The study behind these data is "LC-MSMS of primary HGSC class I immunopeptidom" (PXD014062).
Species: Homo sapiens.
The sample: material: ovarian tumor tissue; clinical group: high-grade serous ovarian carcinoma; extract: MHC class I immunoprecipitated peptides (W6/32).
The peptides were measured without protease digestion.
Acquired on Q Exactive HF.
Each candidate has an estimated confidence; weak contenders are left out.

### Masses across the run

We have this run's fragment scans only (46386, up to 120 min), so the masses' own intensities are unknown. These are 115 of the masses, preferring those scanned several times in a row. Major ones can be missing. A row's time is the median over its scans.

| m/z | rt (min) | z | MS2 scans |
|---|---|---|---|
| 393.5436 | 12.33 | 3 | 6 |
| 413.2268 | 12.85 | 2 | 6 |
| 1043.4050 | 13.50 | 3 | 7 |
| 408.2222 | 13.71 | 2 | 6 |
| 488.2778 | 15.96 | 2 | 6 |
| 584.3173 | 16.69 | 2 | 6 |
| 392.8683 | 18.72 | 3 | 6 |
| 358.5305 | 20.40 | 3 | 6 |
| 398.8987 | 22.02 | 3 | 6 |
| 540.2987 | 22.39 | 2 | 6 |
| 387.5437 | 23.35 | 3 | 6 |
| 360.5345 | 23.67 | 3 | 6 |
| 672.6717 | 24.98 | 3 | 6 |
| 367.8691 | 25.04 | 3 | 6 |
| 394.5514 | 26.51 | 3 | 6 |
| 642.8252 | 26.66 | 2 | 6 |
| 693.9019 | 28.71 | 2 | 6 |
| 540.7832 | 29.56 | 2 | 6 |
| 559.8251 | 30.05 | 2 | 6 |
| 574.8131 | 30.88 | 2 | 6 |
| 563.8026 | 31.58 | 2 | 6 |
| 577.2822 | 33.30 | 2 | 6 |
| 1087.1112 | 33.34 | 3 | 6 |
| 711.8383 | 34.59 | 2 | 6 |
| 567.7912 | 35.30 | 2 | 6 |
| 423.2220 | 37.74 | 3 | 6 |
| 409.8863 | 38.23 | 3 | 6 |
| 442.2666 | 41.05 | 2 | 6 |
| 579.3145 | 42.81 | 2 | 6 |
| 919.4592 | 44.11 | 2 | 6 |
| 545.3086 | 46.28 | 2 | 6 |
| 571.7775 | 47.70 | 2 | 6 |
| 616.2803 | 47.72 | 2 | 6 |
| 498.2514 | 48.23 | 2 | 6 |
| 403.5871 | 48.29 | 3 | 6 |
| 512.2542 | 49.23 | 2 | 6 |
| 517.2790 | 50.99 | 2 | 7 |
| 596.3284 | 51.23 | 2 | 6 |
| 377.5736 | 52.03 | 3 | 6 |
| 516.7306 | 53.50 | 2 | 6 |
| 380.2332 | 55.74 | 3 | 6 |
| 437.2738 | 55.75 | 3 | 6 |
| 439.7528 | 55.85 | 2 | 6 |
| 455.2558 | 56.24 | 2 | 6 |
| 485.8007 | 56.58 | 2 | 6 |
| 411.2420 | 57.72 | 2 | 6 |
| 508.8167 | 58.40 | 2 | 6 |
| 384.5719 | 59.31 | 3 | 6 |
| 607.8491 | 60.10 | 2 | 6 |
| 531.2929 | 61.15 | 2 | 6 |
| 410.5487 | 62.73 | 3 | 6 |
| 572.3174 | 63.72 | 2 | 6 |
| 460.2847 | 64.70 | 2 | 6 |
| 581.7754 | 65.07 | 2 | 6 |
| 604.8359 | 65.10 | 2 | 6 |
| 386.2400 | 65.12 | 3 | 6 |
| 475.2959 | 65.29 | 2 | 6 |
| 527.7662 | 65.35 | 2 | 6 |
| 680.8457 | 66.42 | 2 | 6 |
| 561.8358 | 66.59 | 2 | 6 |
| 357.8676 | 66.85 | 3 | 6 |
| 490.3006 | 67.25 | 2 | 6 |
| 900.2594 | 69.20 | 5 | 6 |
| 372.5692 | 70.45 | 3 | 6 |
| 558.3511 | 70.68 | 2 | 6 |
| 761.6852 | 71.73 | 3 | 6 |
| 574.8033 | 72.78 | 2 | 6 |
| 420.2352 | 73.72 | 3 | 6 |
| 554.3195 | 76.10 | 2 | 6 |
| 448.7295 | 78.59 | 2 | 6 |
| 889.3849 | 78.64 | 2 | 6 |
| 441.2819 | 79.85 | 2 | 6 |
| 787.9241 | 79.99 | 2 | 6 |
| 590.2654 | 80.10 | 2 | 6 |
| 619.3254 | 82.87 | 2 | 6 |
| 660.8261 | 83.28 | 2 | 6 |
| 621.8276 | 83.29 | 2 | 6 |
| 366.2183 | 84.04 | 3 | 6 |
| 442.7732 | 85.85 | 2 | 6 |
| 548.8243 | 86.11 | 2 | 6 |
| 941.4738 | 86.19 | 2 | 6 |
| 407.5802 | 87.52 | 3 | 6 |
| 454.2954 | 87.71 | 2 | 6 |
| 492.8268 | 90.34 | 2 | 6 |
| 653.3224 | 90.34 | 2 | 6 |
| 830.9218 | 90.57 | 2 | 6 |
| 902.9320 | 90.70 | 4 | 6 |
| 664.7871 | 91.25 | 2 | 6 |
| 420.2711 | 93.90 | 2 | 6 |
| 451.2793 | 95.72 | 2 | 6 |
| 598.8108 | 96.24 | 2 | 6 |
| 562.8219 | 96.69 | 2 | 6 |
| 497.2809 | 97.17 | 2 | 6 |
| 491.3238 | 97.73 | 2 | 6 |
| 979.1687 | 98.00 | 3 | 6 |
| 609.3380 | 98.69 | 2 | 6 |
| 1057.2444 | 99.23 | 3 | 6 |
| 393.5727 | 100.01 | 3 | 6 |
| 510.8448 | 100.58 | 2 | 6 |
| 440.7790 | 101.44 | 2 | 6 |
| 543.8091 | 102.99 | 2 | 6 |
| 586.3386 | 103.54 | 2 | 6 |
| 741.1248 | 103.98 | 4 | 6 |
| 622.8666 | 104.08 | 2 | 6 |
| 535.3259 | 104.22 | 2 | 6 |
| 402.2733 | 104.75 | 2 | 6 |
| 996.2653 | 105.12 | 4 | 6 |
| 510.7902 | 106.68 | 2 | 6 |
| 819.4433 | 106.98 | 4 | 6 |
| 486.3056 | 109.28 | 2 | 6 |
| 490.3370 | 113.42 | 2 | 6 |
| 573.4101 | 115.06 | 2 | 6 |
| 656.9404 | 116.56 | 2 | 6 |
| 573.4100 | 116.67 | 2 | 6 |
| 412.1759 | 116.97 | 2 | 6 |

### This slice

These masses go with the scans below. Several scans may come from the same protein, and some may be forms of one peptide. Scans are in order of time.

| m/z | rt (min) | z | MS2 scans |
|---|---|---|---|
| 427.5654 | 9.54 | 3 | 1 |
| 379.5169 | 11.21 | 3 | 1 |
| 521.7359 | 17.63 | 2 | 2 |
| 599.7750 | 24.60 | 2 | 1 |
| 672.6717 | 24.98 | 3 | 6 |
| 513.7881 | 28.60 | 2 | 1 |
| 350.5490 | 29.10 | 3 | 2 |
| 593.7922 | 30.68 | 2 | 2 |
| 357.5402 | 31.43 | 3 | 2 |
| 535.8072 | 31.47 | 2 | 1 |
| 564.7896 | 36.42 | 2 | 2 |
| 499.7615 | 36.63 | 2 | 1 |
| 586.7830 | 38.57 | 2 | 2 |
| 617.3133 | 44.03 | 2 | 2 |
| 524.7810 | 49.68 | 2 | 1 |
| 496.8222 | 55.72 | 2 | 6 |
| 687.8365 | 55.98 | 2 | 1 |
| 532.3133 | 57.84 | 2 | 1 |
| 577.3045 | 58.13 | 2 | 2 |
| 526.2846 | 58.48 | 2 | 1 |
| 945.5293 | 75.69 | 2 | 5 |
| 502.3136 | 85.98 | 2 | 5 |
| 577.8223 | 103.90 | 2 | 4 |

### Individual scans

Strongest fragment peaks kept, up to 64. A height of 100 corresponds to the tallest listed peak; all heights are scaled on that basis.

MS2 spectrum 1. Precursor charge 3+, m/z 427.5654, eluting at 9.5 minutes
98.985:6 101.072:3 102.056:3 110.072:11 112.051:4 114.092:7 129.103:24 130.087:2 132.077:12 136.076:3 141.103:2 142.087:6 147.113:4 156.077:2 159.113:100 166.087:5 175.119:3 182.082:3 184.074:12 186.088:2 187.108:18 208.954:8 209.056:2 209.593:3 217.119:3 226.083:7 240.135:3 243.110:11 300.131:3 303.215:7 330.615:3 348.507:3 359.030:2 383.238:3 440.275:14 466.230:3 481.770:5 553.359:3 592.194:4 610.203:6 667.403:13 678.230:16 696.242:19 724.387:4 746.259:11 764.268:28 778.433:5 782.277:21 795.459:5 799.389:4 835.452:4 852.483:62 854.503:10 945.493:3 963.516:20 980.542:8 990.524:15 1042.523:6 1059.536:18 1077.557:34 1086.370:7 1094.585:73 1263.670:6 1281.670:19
Proposed peptide: SVNQGQNIHRK
Reliability: secure, 99%
Ions assigned: a2 159.113; y9 1094.585; y7 852.483; y9-NH3 1077.557; y1-H2O 129.103; y8-NH3 963.516; b2 187.108; y3 440.275; y5 667.403; Imm-H 110.072; int. NQ 243.110; y8 980.542; y2 303.215; y6 795.459; y6-NH3 778.433; y1 147.113; y7-NH3 835.452; y4 553.359; Imm-Q 101.072; int. NQG 300.131; y1-NH3 130.087; int. QG 186.088

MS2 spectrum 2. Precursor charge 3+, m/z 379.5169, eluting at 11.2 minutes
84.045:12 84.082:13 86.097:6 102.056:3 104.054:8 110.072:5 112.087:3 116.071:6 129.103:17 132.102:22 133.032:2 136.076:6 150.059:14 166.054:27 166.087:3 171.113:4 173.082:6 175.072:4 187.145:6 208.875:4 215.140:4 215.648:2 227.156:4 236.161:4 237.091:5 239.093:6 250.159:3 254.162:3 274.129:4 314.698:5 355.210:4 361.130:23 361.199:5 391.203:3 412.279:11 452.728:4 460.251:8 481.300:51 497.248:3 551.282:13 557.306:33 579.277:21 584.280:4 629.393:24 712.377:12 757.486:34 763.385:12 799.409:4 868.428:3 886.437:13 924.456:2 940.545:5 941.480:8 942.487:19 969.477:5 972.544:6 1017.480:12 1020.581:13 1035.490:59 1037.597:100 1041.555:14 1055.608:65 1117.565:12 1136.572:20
Proposed peptide: TPRENSKSSM
Reliability: probable, 90%
Ions assigned: y9 1035.490; y1 150.059; Imm-K-NH3 84.082; Imm-E-H2O 84.045; y9-H2O 1017.480; Imm-M 104.054; b9-H2O 969.477; y2 237.091; a2 171.113; b3 355.210; Imm-R-NH3 112.087; Imm-E 102.056

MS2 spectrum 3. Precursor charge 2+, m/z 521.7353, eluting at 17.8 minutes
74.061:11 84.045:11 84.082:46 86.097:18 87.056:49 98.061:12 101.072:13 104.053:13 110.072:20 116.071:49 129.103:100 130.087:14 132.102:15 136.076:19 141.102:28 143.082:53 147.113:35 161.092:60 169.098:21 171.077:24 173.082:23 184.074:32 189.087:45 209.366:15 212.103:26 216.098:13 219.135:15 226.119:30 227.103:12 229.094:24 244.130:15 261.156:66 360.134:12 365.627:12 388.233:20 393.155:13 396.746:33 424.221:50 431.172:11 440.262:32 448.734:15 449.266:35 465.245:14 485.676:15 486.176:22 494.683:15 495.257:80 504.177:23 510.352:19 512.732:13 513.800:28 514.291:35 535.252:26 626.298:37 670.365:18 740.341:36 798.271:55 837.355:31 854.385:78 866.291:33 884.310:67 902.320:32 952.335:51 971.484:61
Proposed peptide: STNNMAYNK
Reliability: secure, 99%
Ions assigned: y1-H2O 129.103; y4 495.257; y7 854.385; y2 261.156; a2 161.092; y3 424.221; Imm-N 87.056; Imm-K-NH3 84.082; b2 189.087; y5 626.298; y6 740.341; y1 147.113; y7-NH3 837.355; b2-H2O 171.077; Imm-Y 136.076; y2-NH3 244.130; y1-NH3 130.087; Imm-M 104.053; prec-H2O++ 512.732; int. NNM 360.134; int. NNMA 431.172; Imm-T 74.061

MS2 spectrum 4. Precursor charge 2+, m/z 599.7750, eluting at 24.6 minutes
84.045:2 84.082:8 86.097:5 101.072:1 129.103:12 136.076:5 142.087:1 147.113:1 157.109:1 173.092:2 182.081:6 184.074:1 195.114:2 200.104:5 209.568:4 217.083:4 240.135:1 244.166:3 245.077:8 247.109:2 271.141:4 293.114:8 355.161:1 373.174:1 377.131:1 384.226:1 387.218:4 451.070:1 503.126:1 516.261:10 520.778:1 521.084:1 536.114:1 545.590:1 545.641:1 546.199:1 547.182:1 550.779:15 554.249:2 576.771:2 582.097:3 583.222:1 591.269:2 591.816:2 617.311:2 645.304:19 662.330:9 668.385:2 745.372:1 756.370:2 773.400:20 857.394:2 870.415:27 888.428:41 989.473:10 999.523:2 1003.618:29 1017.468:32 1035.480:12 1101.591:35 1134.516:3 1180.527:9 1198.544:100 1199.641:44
Proposed peptide: RVMEEKDEY
Reliability: secure, 99%
Ions assigned: prec 1198.544; b7 888.428; b8 1017.468; b7-H2O 870.415; b6 773.400; b5 645.304; a8 989.473; b4 516.261; Imm-K-NH3 84.082; y2-H2O 293.114; y1 182.081; Imm-Y 136.076; b3 387.218; a5 617.311; y4 554.249; b6-NH3 756.370; Imm-E-H2O 84.045; int. EKD 373.174; int. EKD-H2O 355.161

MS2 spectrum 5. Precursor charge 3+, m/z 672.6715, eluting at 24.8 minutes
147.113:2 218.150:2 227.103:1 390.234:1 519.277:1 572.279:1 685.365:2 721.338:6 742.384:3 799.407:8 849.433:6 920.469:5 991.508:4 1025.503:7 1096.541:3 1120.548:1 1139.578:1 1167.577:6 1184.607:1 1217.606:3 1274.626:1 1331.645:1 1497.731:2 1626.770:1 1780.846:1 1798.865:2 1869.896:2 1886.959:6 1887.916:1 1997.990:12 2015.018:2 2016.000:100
Proposed peptide: ESRAQLGGPEAAKSDETAAK
Reliability: secure, 99%
Ions assigned: prec 2016.000; b8 799.407; b10 1025.503; y7 721.338; b12 1167.577; y8 849.433; y19 1886.959; y9 920.469; y10 991.508; b11 1096.541; y12 1217.606; b7 742.384; b6 685.365; b15 1497.731; b19 1869.896; y1 147.113; b18 1798.865; y2 218.150; b16 1626.770; b5 572.279; y13 1274.626; y14 1331.645; b18-H2O 1780.846; y5 519.277; a12 1139.578; y11 1120.548; y4 390.234

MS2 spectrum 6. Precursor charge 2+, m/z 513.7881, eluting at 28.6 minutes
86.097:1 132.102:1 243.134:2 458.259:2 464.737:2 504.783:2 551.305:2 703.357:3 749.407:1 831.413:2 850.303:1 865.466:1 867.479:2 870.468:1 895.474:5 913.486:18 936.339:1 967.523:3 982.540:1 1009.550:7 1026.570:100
Proposed peptide: RPRSAPTEL
Reliability: probable, 90%
Ions assigned: prec 1026.570; b8 895.474; a8 867.479; y2-H2O 243.134; prec-H2O++ 504.783; b5-NH3 551.305; Imm-L/I 86.097; y1 132.102; b7-NH3 749.407; y8 870.468

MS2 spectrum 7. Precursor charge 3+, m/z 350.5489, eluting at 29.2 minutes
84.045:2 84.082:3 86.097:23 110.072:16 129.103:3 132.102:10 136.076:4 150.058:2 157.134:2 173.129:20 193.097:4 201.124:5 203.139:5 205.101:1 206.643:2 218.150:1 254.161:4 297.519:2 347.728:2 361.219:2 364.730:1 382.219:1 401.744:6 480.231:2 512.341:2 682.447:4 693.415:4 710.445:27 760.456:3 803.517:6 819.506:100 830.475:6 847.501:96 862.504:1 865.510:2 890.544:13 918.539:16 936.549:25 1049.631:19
Proposed peptide: RVRQLGHAL
Reliability: probable, 85%
Ions assigned: a7 819.506; b7 847.501; b6 710.445; Imm-L/I 86.097; prec 1049.631; Imm-H 110.072; b8 918.539; a8 890.544; y1 132.102; b7-NH3 830.475; y2 203.139; b6-NH3 693.415; a6 682.447; Imm-Q-NH3 84.045; b3++ 206.643

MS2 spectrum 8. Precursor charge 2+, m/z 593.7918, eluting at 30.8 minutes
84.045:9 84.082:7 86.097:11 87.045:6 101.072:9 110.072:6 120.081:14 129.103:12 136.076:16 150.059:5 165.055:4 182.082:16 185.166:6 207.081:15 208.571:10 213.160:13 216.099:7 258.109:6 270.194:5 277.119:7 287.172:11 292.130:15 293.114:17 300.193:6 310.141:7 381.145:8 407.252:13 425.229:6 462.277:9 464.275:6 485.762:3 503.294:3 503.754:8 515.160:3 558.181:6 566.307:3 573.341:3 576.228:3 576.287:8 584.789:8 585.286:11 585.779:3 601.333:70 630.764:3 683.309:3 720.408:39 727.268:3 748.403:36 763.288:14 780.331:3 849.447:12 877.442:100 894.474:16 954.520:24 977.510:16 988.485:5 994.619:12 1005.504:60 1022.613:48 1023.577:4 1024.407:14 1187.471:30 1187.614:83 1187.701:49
Proposed peptide: RLHGHFEQY
Reliability: secure, 99%
Ions assigned: b7 877.442; b5 601.333; b8 1005.504; a6 720.408; b6 748.403; y2-NH3 293.114; y1 182.082; a8 977.510; Imm-Y 136.076; y2-H2O 292.130; Imm-F 120.081; b3 407.252; a7 849.447; Imm-L/I 86.097; Imm-E-H2O 84.045; Imm-Q 101.072; prec-H2O++ 584.789; int. FE 277.119; y2 310.141; Imm-H 110.072; int. EQ 258.109; b4 464.275; b8-NH3 988.485; b2 270.194; y6 780.331; a5 573.341

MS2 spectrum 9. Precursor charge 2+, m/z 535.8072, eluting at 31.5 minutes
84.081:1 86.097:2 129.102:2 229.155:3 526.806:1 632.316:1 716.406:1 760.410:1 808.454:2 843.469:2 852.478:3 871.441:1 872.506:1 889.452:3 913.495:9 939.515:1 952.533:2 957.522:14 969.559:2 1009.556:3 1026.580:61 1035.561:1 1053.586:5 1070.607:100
Proposed peptide: TPRNLNRSL
Reliability: probable, 90%
Ions assigned: prec 1070.607; b7 852.478; y8 969.559; y8-NH3 952.533; Imm-L/I 86.097; y6 716.406; prec-H2O++ 526.806; b8 939.515; y7 872.506

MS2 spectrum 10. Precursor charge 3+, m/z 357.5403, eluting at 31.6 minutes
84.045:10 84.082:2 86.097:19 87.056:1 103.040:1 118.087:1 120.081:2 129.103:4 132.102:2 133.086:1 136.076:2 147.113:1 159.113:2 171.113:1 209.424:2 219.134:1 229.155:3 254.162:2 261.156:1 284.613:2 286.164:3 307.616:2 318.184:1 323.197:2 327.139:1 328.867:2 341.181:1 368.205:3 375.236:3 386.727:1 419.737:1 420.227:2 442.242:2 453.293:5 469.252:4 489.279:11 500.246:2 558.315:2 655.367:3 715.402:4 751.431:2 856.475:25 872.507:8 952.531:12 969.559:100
Proposed peptide: TPRNLNRSL
Reliability: secure, 99%
Ions assigned: y8 969.559; Imm-L/I 86.097; y8-NH3 952.531; y4 489.279; y7 872.507; b4 469.252; int. PRN 368.205; y3 375.236; int. PRNLNR 751.431; y1 132.102; int. PR 254.162; Imm-N 87.056; a2 171.113; y2 219.134

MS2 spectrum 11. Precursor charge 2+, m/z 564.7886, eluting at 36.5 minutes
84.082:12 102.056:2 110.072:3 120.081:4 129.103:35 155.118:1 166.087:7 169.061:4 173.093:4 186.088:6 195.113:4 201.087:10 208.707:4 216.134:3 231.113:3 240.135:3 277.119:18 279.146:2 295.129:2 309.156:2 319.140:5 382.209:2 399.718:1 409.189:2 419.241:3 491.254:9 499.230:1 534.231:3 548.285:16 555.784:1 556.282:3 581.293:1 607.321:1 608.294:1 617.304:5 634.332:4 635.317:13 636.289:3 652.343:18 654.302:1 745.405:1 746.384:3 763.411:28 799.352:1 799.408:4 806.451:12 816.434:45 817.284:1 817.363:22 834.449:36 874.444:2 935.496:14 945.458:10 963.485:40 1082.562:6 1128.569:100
Proposed peptide: RVYESKAEF
Reliability: secure, 99%
Ions assigned: prec 1128.569; b7-H2O 816.434; b8 963.485; b7 834.449; b6 763.411; y2-H2O 277.119; b4 548.285; a8 935.496; b5 635.317; Imm-K-NH3 84.082; a7 806.451; int. AE 201.087; y1 166.087; b5-H2O 617.304; int. AE-CO 173.093; Imm-F 120.081; int. SK 216.134; b6-NH3 746.384; b3 419.241; y2 295.129; b6++ 382.209; b5-H2O++ 309.156; Imm-E 102.056; prec-H2O++ 555.784; y5 581.293; b6-H2O 745.405; a5 607.321

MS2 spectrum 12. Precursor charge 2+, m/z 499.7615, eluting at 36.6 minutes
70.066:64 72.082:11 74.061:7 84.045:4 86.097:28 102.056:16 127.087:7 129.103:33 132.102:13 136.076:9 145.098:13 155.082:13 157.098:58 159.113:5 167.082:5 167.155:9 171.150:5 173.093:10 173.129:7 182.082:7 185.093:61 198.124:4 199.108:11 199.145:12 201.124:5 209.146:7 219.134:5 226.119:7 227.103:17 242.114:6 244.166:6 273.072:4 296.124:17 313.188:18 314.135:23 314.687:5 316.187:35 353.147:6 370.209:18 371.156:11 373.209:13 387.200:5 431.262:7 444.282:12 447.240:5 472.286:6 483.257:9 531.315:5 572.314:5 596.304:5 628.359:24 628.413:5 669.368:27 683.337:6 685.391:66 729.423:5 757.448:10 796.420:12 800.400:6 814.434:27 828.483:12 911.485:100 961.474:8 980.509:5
Proposed peptide: SPEGPSKPSL
Reliability: secure, 99%
Ions assigned: y9 911.485; y7 685.391; Imm-P 70.066; b2 185.093; a2 157.098; y3 316.187; Imm-L/I 86.097; y8 814.434; b3 314.135; int. PSK 313.188; int. GPSK 370.209; b3-H2O 296.124; int. PE 227.103; Imm-E 102.056; int. GP 155.082; y1 132.102; y8-H2O 796.420; y4 444.282; b4 371.156; int. PE-CO 199.108; int. GP-CO 127.087; b4-H2O 353.147; int. GPS 242.114; b7 683.337; y6++ 314.687; y5 531.315; y2-H2O 201.124; y9-H2O++ 447.240; y2 219.134; int. PEGPSK 596.304; b2-H2O 167.082; Imm-E-H2O 84.045

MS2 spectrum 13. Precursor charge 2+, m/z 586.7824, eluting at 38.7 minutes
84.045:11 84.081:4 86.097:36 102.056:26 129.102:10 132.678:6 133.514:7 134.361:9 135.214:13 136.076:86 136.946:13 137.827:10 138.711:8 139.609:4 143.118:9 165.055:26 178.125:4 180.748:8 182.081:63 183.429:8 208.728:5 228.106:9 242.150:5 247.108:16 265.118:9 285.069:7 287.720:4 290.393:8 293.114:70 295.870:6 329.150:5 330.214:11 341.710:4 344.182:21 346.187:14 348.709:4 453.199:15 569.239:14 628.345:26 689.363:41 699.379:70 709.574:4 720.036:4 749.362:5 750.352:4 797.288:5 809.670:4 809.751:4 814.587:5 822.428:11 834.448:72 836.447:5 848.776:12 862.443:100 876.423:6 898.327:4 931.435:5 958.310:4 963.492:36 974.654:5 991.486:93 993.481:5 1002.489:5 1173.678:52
Proposed peptide: IQRTEAYEY
Reliability: secure, 99%
Ions assigned: b7 862.443; b8 991.486; Imm-Y 136.076; a7 834.448; b6 699.379; y2-H2O 293.114; y1 182.081; a8 963.492; Imm-L/I 86.097; b5 628.345; Imm-E 102.056; Imm-E-H2O 84.045; b2 242.150

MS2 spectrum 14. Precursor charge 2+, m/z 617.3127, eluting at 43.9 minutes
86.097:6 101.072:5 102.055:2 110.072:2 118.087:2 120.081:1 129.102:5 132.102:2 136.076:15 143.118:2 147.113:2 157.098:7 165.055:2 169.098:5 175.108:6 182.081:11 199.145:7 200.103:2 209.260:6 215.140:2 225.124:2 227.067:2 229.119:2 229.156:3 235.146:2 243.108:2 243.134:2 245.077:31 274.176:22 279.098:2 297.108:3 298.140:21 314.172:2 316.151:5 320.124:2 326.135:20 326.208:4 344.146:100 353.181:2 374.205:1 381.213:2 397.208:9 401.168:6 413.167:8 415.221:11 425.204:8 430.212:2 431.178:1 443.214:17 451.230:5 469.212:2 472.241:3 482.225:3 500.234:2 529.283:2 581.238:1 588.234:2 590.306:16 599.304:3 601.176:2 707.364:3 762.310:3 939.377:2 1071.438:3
Proposed peptide: no confident match

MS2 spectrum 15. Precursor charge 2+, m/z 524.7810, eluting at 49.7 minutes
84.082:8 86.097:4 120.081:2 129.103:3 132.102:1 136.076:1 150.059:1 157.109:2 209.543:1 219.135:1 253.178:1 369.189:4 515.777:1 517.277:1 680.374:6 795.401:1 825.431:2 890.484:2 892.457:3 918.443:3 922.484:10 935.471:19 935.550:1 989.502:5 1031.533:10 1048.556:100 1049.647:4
Proposed peptide: RPDSRFASL
Reliability: probable, 90%
Ions assigned: prec 1048.556; y6 680.374; b3 369.189; Imm-L/I 86.097; y8 892.457; Imm-F 120.081; y2 219.135; prec-H2O++ 515.777; y7 795.401; y1 132.102

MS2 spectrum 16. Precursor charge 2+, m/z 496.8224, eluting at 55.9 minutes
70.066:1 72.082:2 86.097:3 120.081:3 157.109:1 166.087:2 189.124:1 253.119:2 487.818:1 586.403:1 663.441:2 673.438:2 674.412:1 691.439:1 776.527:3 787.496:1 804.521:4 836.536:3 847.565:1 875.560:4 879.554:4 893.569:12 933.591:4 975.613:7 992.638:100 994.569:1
Proposed peptide: RPRAPIIAV
Reliability: secure, 99%
Ions assigned: prec 992.638; b8 875.560; b7 804.521; Imm-L/I 86.097; a7 776.527; y8 836.536; Imm-V 72.082; a6 663.441; b6-NH3 674.412; b6 691.439; Imm-P 70.066; y2 189.124; prec-H2O++ 487.818; b7-NH3 787.496; a8 847.565

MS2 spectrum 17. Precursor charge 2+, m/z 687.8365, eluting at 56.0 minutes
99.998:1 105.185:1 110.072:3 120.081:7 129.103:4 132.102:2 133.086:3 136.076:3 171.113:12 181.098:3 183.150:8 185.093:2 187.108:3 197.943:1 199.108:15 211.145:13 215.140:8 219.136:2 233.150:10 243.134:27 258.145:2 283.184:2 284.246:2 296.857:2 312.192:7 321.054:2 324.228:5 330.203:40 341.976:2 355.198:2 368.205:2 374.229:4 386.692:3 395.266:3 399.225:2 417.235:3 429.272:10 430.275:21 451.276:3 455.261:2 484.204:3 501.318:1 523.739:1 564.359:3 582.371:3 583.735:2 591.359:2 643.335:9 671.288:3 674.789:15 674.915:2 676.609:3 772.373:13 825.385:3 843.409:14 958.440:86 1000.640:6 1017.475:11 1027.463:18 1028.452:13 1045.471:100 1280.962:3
Proposed peptide: NPRFQEADSPTL
Reliability: secure, 99%
Ions assigned: b9 1045.471; b8 958.440; y3 330.203; b9-H2O 1027.463; int. PT 199.108; b7 843.409; b6 772.373; b9-NH3 1028.452; int. PT-CO 171.113; a9 1017.475; y2 233.150; b5 643.335; y2-H2O 215.140; y3-H2O 312.192; Imm-F 120.081; y4 417.235; int. PT-H2O 181.098; b6++ 386.692; y4-H2O 399.225; b3 368.205; y1 132.102; int. SP 185.093

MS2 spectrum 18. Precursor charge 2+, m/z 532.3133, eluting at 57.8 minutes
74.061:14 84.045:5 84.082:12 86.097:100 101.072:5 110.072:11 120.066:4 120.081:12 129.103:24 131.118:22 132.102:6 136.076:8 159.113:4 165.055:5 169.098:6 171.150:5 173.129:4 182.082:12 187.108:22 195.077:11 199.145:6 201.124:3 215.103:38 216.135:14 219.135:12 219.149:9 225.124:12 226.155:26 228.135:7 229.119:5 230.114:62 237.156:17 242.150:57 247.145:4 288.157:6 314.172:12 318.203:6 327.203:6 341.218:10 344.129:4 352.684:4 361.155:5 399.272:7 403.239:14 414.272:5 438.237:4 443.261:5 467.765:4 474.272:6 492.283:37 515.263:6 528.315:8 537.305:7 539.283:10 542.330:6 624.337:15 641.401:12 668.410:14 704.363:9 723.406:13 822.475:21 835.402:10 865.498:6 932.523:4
Proposed peptide: IQVVSKNLY
Reliability: secure, 99%
Ions assigned: Imm-L/I 86.097; b2 242.150; y7 822.475; y5 624.337; y6 723.406; Imm-K-NH3 84.082; b2-NH3 225.124; y1 182.082; b3 341.218; Imm-Y 136.076; y4 537.305; int. QVV 327.203; int. SKNL 443.261; Imm-Q 101.072; Imm-Q-NH3 84.045; int. VVSK 414.272; y8-H2O 932.523

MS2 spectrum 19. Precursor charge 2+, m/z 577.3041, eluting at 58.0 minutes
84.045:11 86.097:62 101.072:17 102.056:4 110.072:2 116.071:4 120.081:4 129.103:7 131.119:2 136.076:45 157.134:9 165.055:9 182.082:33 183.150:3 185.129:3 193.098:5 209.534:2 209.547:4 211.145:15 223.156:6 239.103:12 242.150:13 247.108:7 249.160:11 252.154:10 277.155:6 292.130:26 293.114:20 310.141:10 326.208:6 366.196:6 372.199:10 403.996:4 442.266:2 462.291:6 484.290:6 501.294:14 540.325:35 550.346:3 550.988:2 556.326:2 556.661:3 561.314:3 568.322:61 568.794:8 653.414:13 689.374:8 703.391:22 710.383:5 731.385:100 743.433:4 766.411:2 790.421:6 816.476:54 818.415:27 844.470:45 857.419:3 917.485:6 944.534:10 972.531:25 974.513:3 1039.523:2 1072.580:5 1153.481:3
Proposed peptide: RSQPVYIQY
Reliability: secure, 99%
Ions assigned: b6 731.385; Imm-L/I 86.097; b5 568.322; a7 816.476; b7 844.470; Imm-Y 136.076; a5 540.325; y1 182.082; y2-H2O 292.130; b8 972.531; a6 703.391; y2-NH3 293.114; Imm-Q 101.072; int. IQ 242.150; Imm-Q-NH3 84.045; int. YI-CO 249.160; y2 310.141; b3 372.199; a8 944.534; prec-NH3++ 568.794; b6++ 366.196; int. YI 277.155

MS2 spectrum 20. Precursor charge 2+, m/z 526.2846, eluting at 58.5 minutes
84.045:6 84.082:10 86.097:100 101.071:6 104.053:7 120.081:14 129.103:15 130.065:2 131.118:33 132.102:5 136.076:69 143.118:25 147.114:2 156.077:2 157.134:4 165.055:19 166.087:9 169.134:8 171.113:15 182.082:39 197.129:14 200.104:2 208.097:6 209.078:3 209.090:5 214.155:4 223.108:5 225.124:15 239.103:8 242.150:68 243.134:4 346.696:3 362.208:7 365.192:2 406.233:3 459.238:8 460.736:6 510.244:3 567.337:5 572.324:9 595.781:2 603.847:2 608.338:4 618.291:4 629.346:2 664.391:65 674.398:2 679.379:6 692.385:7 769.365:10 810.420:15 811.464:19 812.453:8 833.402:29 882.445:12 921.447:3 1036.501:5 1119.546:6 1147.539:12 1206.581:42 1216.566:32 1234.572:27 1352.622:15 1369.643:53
Proposed peptide: LQMAKQLGY
Reliability: secure, 99%
Ions assigned: Imm-L/I 86.097; Imm-Y 136.076; b2 242.150; y1 182.082; y7 810.420; b2-NH3 225.124; Imm-K-NH3 84.082; b5 572.324; int. QMAK 459.238; y2 239.103; Imm-M 104.053; Imm-Q 101.071; y6 679.379; Imm-Q-NH3 84.045; a2 214.155; y5 608.338; y8-NH3 921.447

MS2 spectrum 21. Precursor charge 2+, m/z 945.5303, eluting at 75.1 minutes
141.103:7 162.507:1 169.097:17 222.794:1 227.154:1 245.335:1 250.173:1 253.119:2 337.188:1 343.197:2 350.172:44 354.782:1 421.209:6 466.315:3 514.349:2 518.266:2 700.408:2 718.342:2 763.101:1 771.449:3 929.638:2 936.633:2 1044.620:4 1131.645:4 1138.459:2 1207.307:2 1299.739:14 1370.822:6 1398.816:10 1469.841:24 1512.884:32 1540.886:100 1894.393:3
Proposed peptide: VRPLPPAAIESPAVAAPAY
Reliability: probable, 90%
Ions assigned: b16 1540.886; y3 350.172; a16 1512.884; b15 1469.841; int. PA 169.097; b13 1299.739; b14 1398.816; int. PA-CO 141.103; a14 1370.822; y4 421.209; b10 1044.620; b11 1131.645; b4 466.315; y2 253.119; int. PPAA 337.188

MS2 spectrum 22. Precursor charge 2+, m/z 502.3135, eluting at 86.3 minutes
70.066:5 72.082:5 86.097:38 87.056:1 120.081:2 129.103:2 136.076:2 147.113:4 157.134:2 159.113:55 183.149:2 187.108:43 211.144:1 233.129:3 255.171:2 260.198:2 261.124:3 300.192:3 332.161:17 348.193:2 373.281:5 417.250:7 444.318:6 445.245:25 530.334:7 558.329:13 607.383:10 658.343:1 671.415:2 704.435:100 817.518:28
Proposed peptide: SVLPYALIK
Reliability: secure, 99%
Ions assigned: y6 704.435; a2 159.113; b2 187.108; Imm-L/I 86.097; y7 817.518; int. LPYA 445.245; int. PYA 332.161; int. PYALI 558.329; y5 607.383; y4 444.318; y3 373.281; Imm-V 72.082; Imm-P 70.066; y1 147.113; int. PY-CO 233.129; b3 300.192; int. PY 261.124; Imm-Y 136.076; y1-H2O 129.103; int. LP-CO 183.149; y2 260.198; int. YAL 348.193; int. LP 211.144

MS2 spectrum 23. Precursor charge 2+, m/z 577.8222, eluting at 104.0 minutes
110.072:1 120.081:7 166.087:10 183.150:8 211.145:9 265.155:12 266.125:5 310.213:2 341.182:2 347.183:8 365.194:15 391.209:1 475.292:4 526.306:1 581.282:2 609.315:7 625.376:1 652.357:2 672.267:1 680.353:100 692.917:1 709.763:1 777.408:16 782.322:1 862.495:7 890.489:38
Proposed peptide: HQVPFAPIVF
Reliability: secure, 99%
Ions assigned: b6 680.353; b8 890.489; b7 777.408; b3 365.194; y2 265.155; y1 166.087; int. PI 211.145; int. PI-CO 183.150; b3-H2O 347.183; a8 862.495; b5 609.315; Imm-F 120.081; b2 266.125; y4 475.292; a6 652.357; int. PIV 310.213; Imm-H 110.072; int. PFAPIV 625.376; int. PFAPI 526.306

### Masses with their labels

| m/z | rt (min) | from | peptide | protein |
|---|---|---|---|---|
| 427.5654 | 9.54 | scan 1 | SVNQGQNIHRK | CFTR |
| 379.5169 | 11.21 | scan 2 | TPRENSKSSM | POLR3A |
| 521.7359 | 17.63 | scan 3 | STNNMAYNK | PDLIM5 |
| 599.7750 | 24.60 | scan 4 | RVMEEKDEY | BOD1L1 |
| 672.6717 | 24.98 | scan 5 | ESRAQLGGPEAAKSDETAAK | HSPB1 |
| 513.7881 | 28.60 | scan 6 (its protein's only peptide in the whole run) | RPRSAPTEL | ABCA2 (rests on one peptide) |
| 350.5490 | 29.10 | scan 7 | RVRQLGHAL | ITGB7 |
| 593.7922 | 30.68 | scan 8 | RLHGHFEQY | TBC1D2B |
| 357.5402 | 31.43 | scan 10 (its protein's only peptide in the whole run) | TPRNLNRSL | RNF169 (rests on one peptide) |
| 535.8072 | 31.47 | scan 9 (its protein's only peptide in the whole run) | TPRNLNRSL | RNF169 (rests on one peptide) |
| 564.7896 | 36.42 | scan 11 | RVYESKAEF | CLUH |
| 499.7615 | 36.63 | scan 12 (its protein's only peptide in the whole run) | SPEGPSKPSL | CAMSAP3 (rests on one peptide) |
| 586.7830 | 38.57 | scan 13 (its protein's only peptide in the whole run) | IQRTEAYEY | SEC16A (rests on one peptide) |
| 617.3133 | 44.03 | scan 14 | unlabelled | - |
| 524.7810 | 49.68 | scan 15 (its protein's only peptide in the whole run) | RPDSRFASL | CYLD (rests on one peptide) |
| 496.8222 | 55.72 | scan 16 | RPRAPIIAV | PKM |
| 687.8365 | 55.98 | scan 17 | NPRFQEADSPTL | ITGB7 |
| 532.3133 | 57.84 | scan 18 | IQVVSKNLY | POLR3A |
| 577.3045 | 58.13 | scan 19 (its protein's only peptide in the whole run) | RSQPVYIQY | PTBP3 (rests on one peptide) |
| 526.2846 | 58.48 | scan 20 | LQMAKQLGY | EDEM3 |
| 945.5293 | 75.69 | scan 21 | VRPLPPAAIESPAVAAPAY | HSPB1 |
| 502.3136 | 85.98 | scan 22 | SVLPYALIK | CFTR |
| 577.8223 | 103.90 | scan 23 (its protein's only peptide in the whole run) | HQVPFAPIVF | QARS1 (rests on one peptide) |

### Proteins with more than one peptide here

- Scans 1 and 22: 2 peptides of Cystic fibrosis transmembrane conductance regulator (CFTR, P13569). These scans cover residues 321-329 and 776-786 of its 1480 residues.
- Scans 2 and 18: 2 peptides of DNA-directed RNA polymerase III subunit RPC1 (POLR3A, O14802). These scans cover residues 34-42 and 1176-1185 of its 1390 residues.
- Scans 5 and 21: 2 peptides of Heat shock protein beta-1 (HSPB1, P04792). These scans cover residues 55-73 and 186-205 of its 205 residues.
- Scans 7 and 17: 2 peptides of Integrin beta-7 (ITGB7, P26010). These scans cover residues 170-178 and 787-798 of its 798 residues.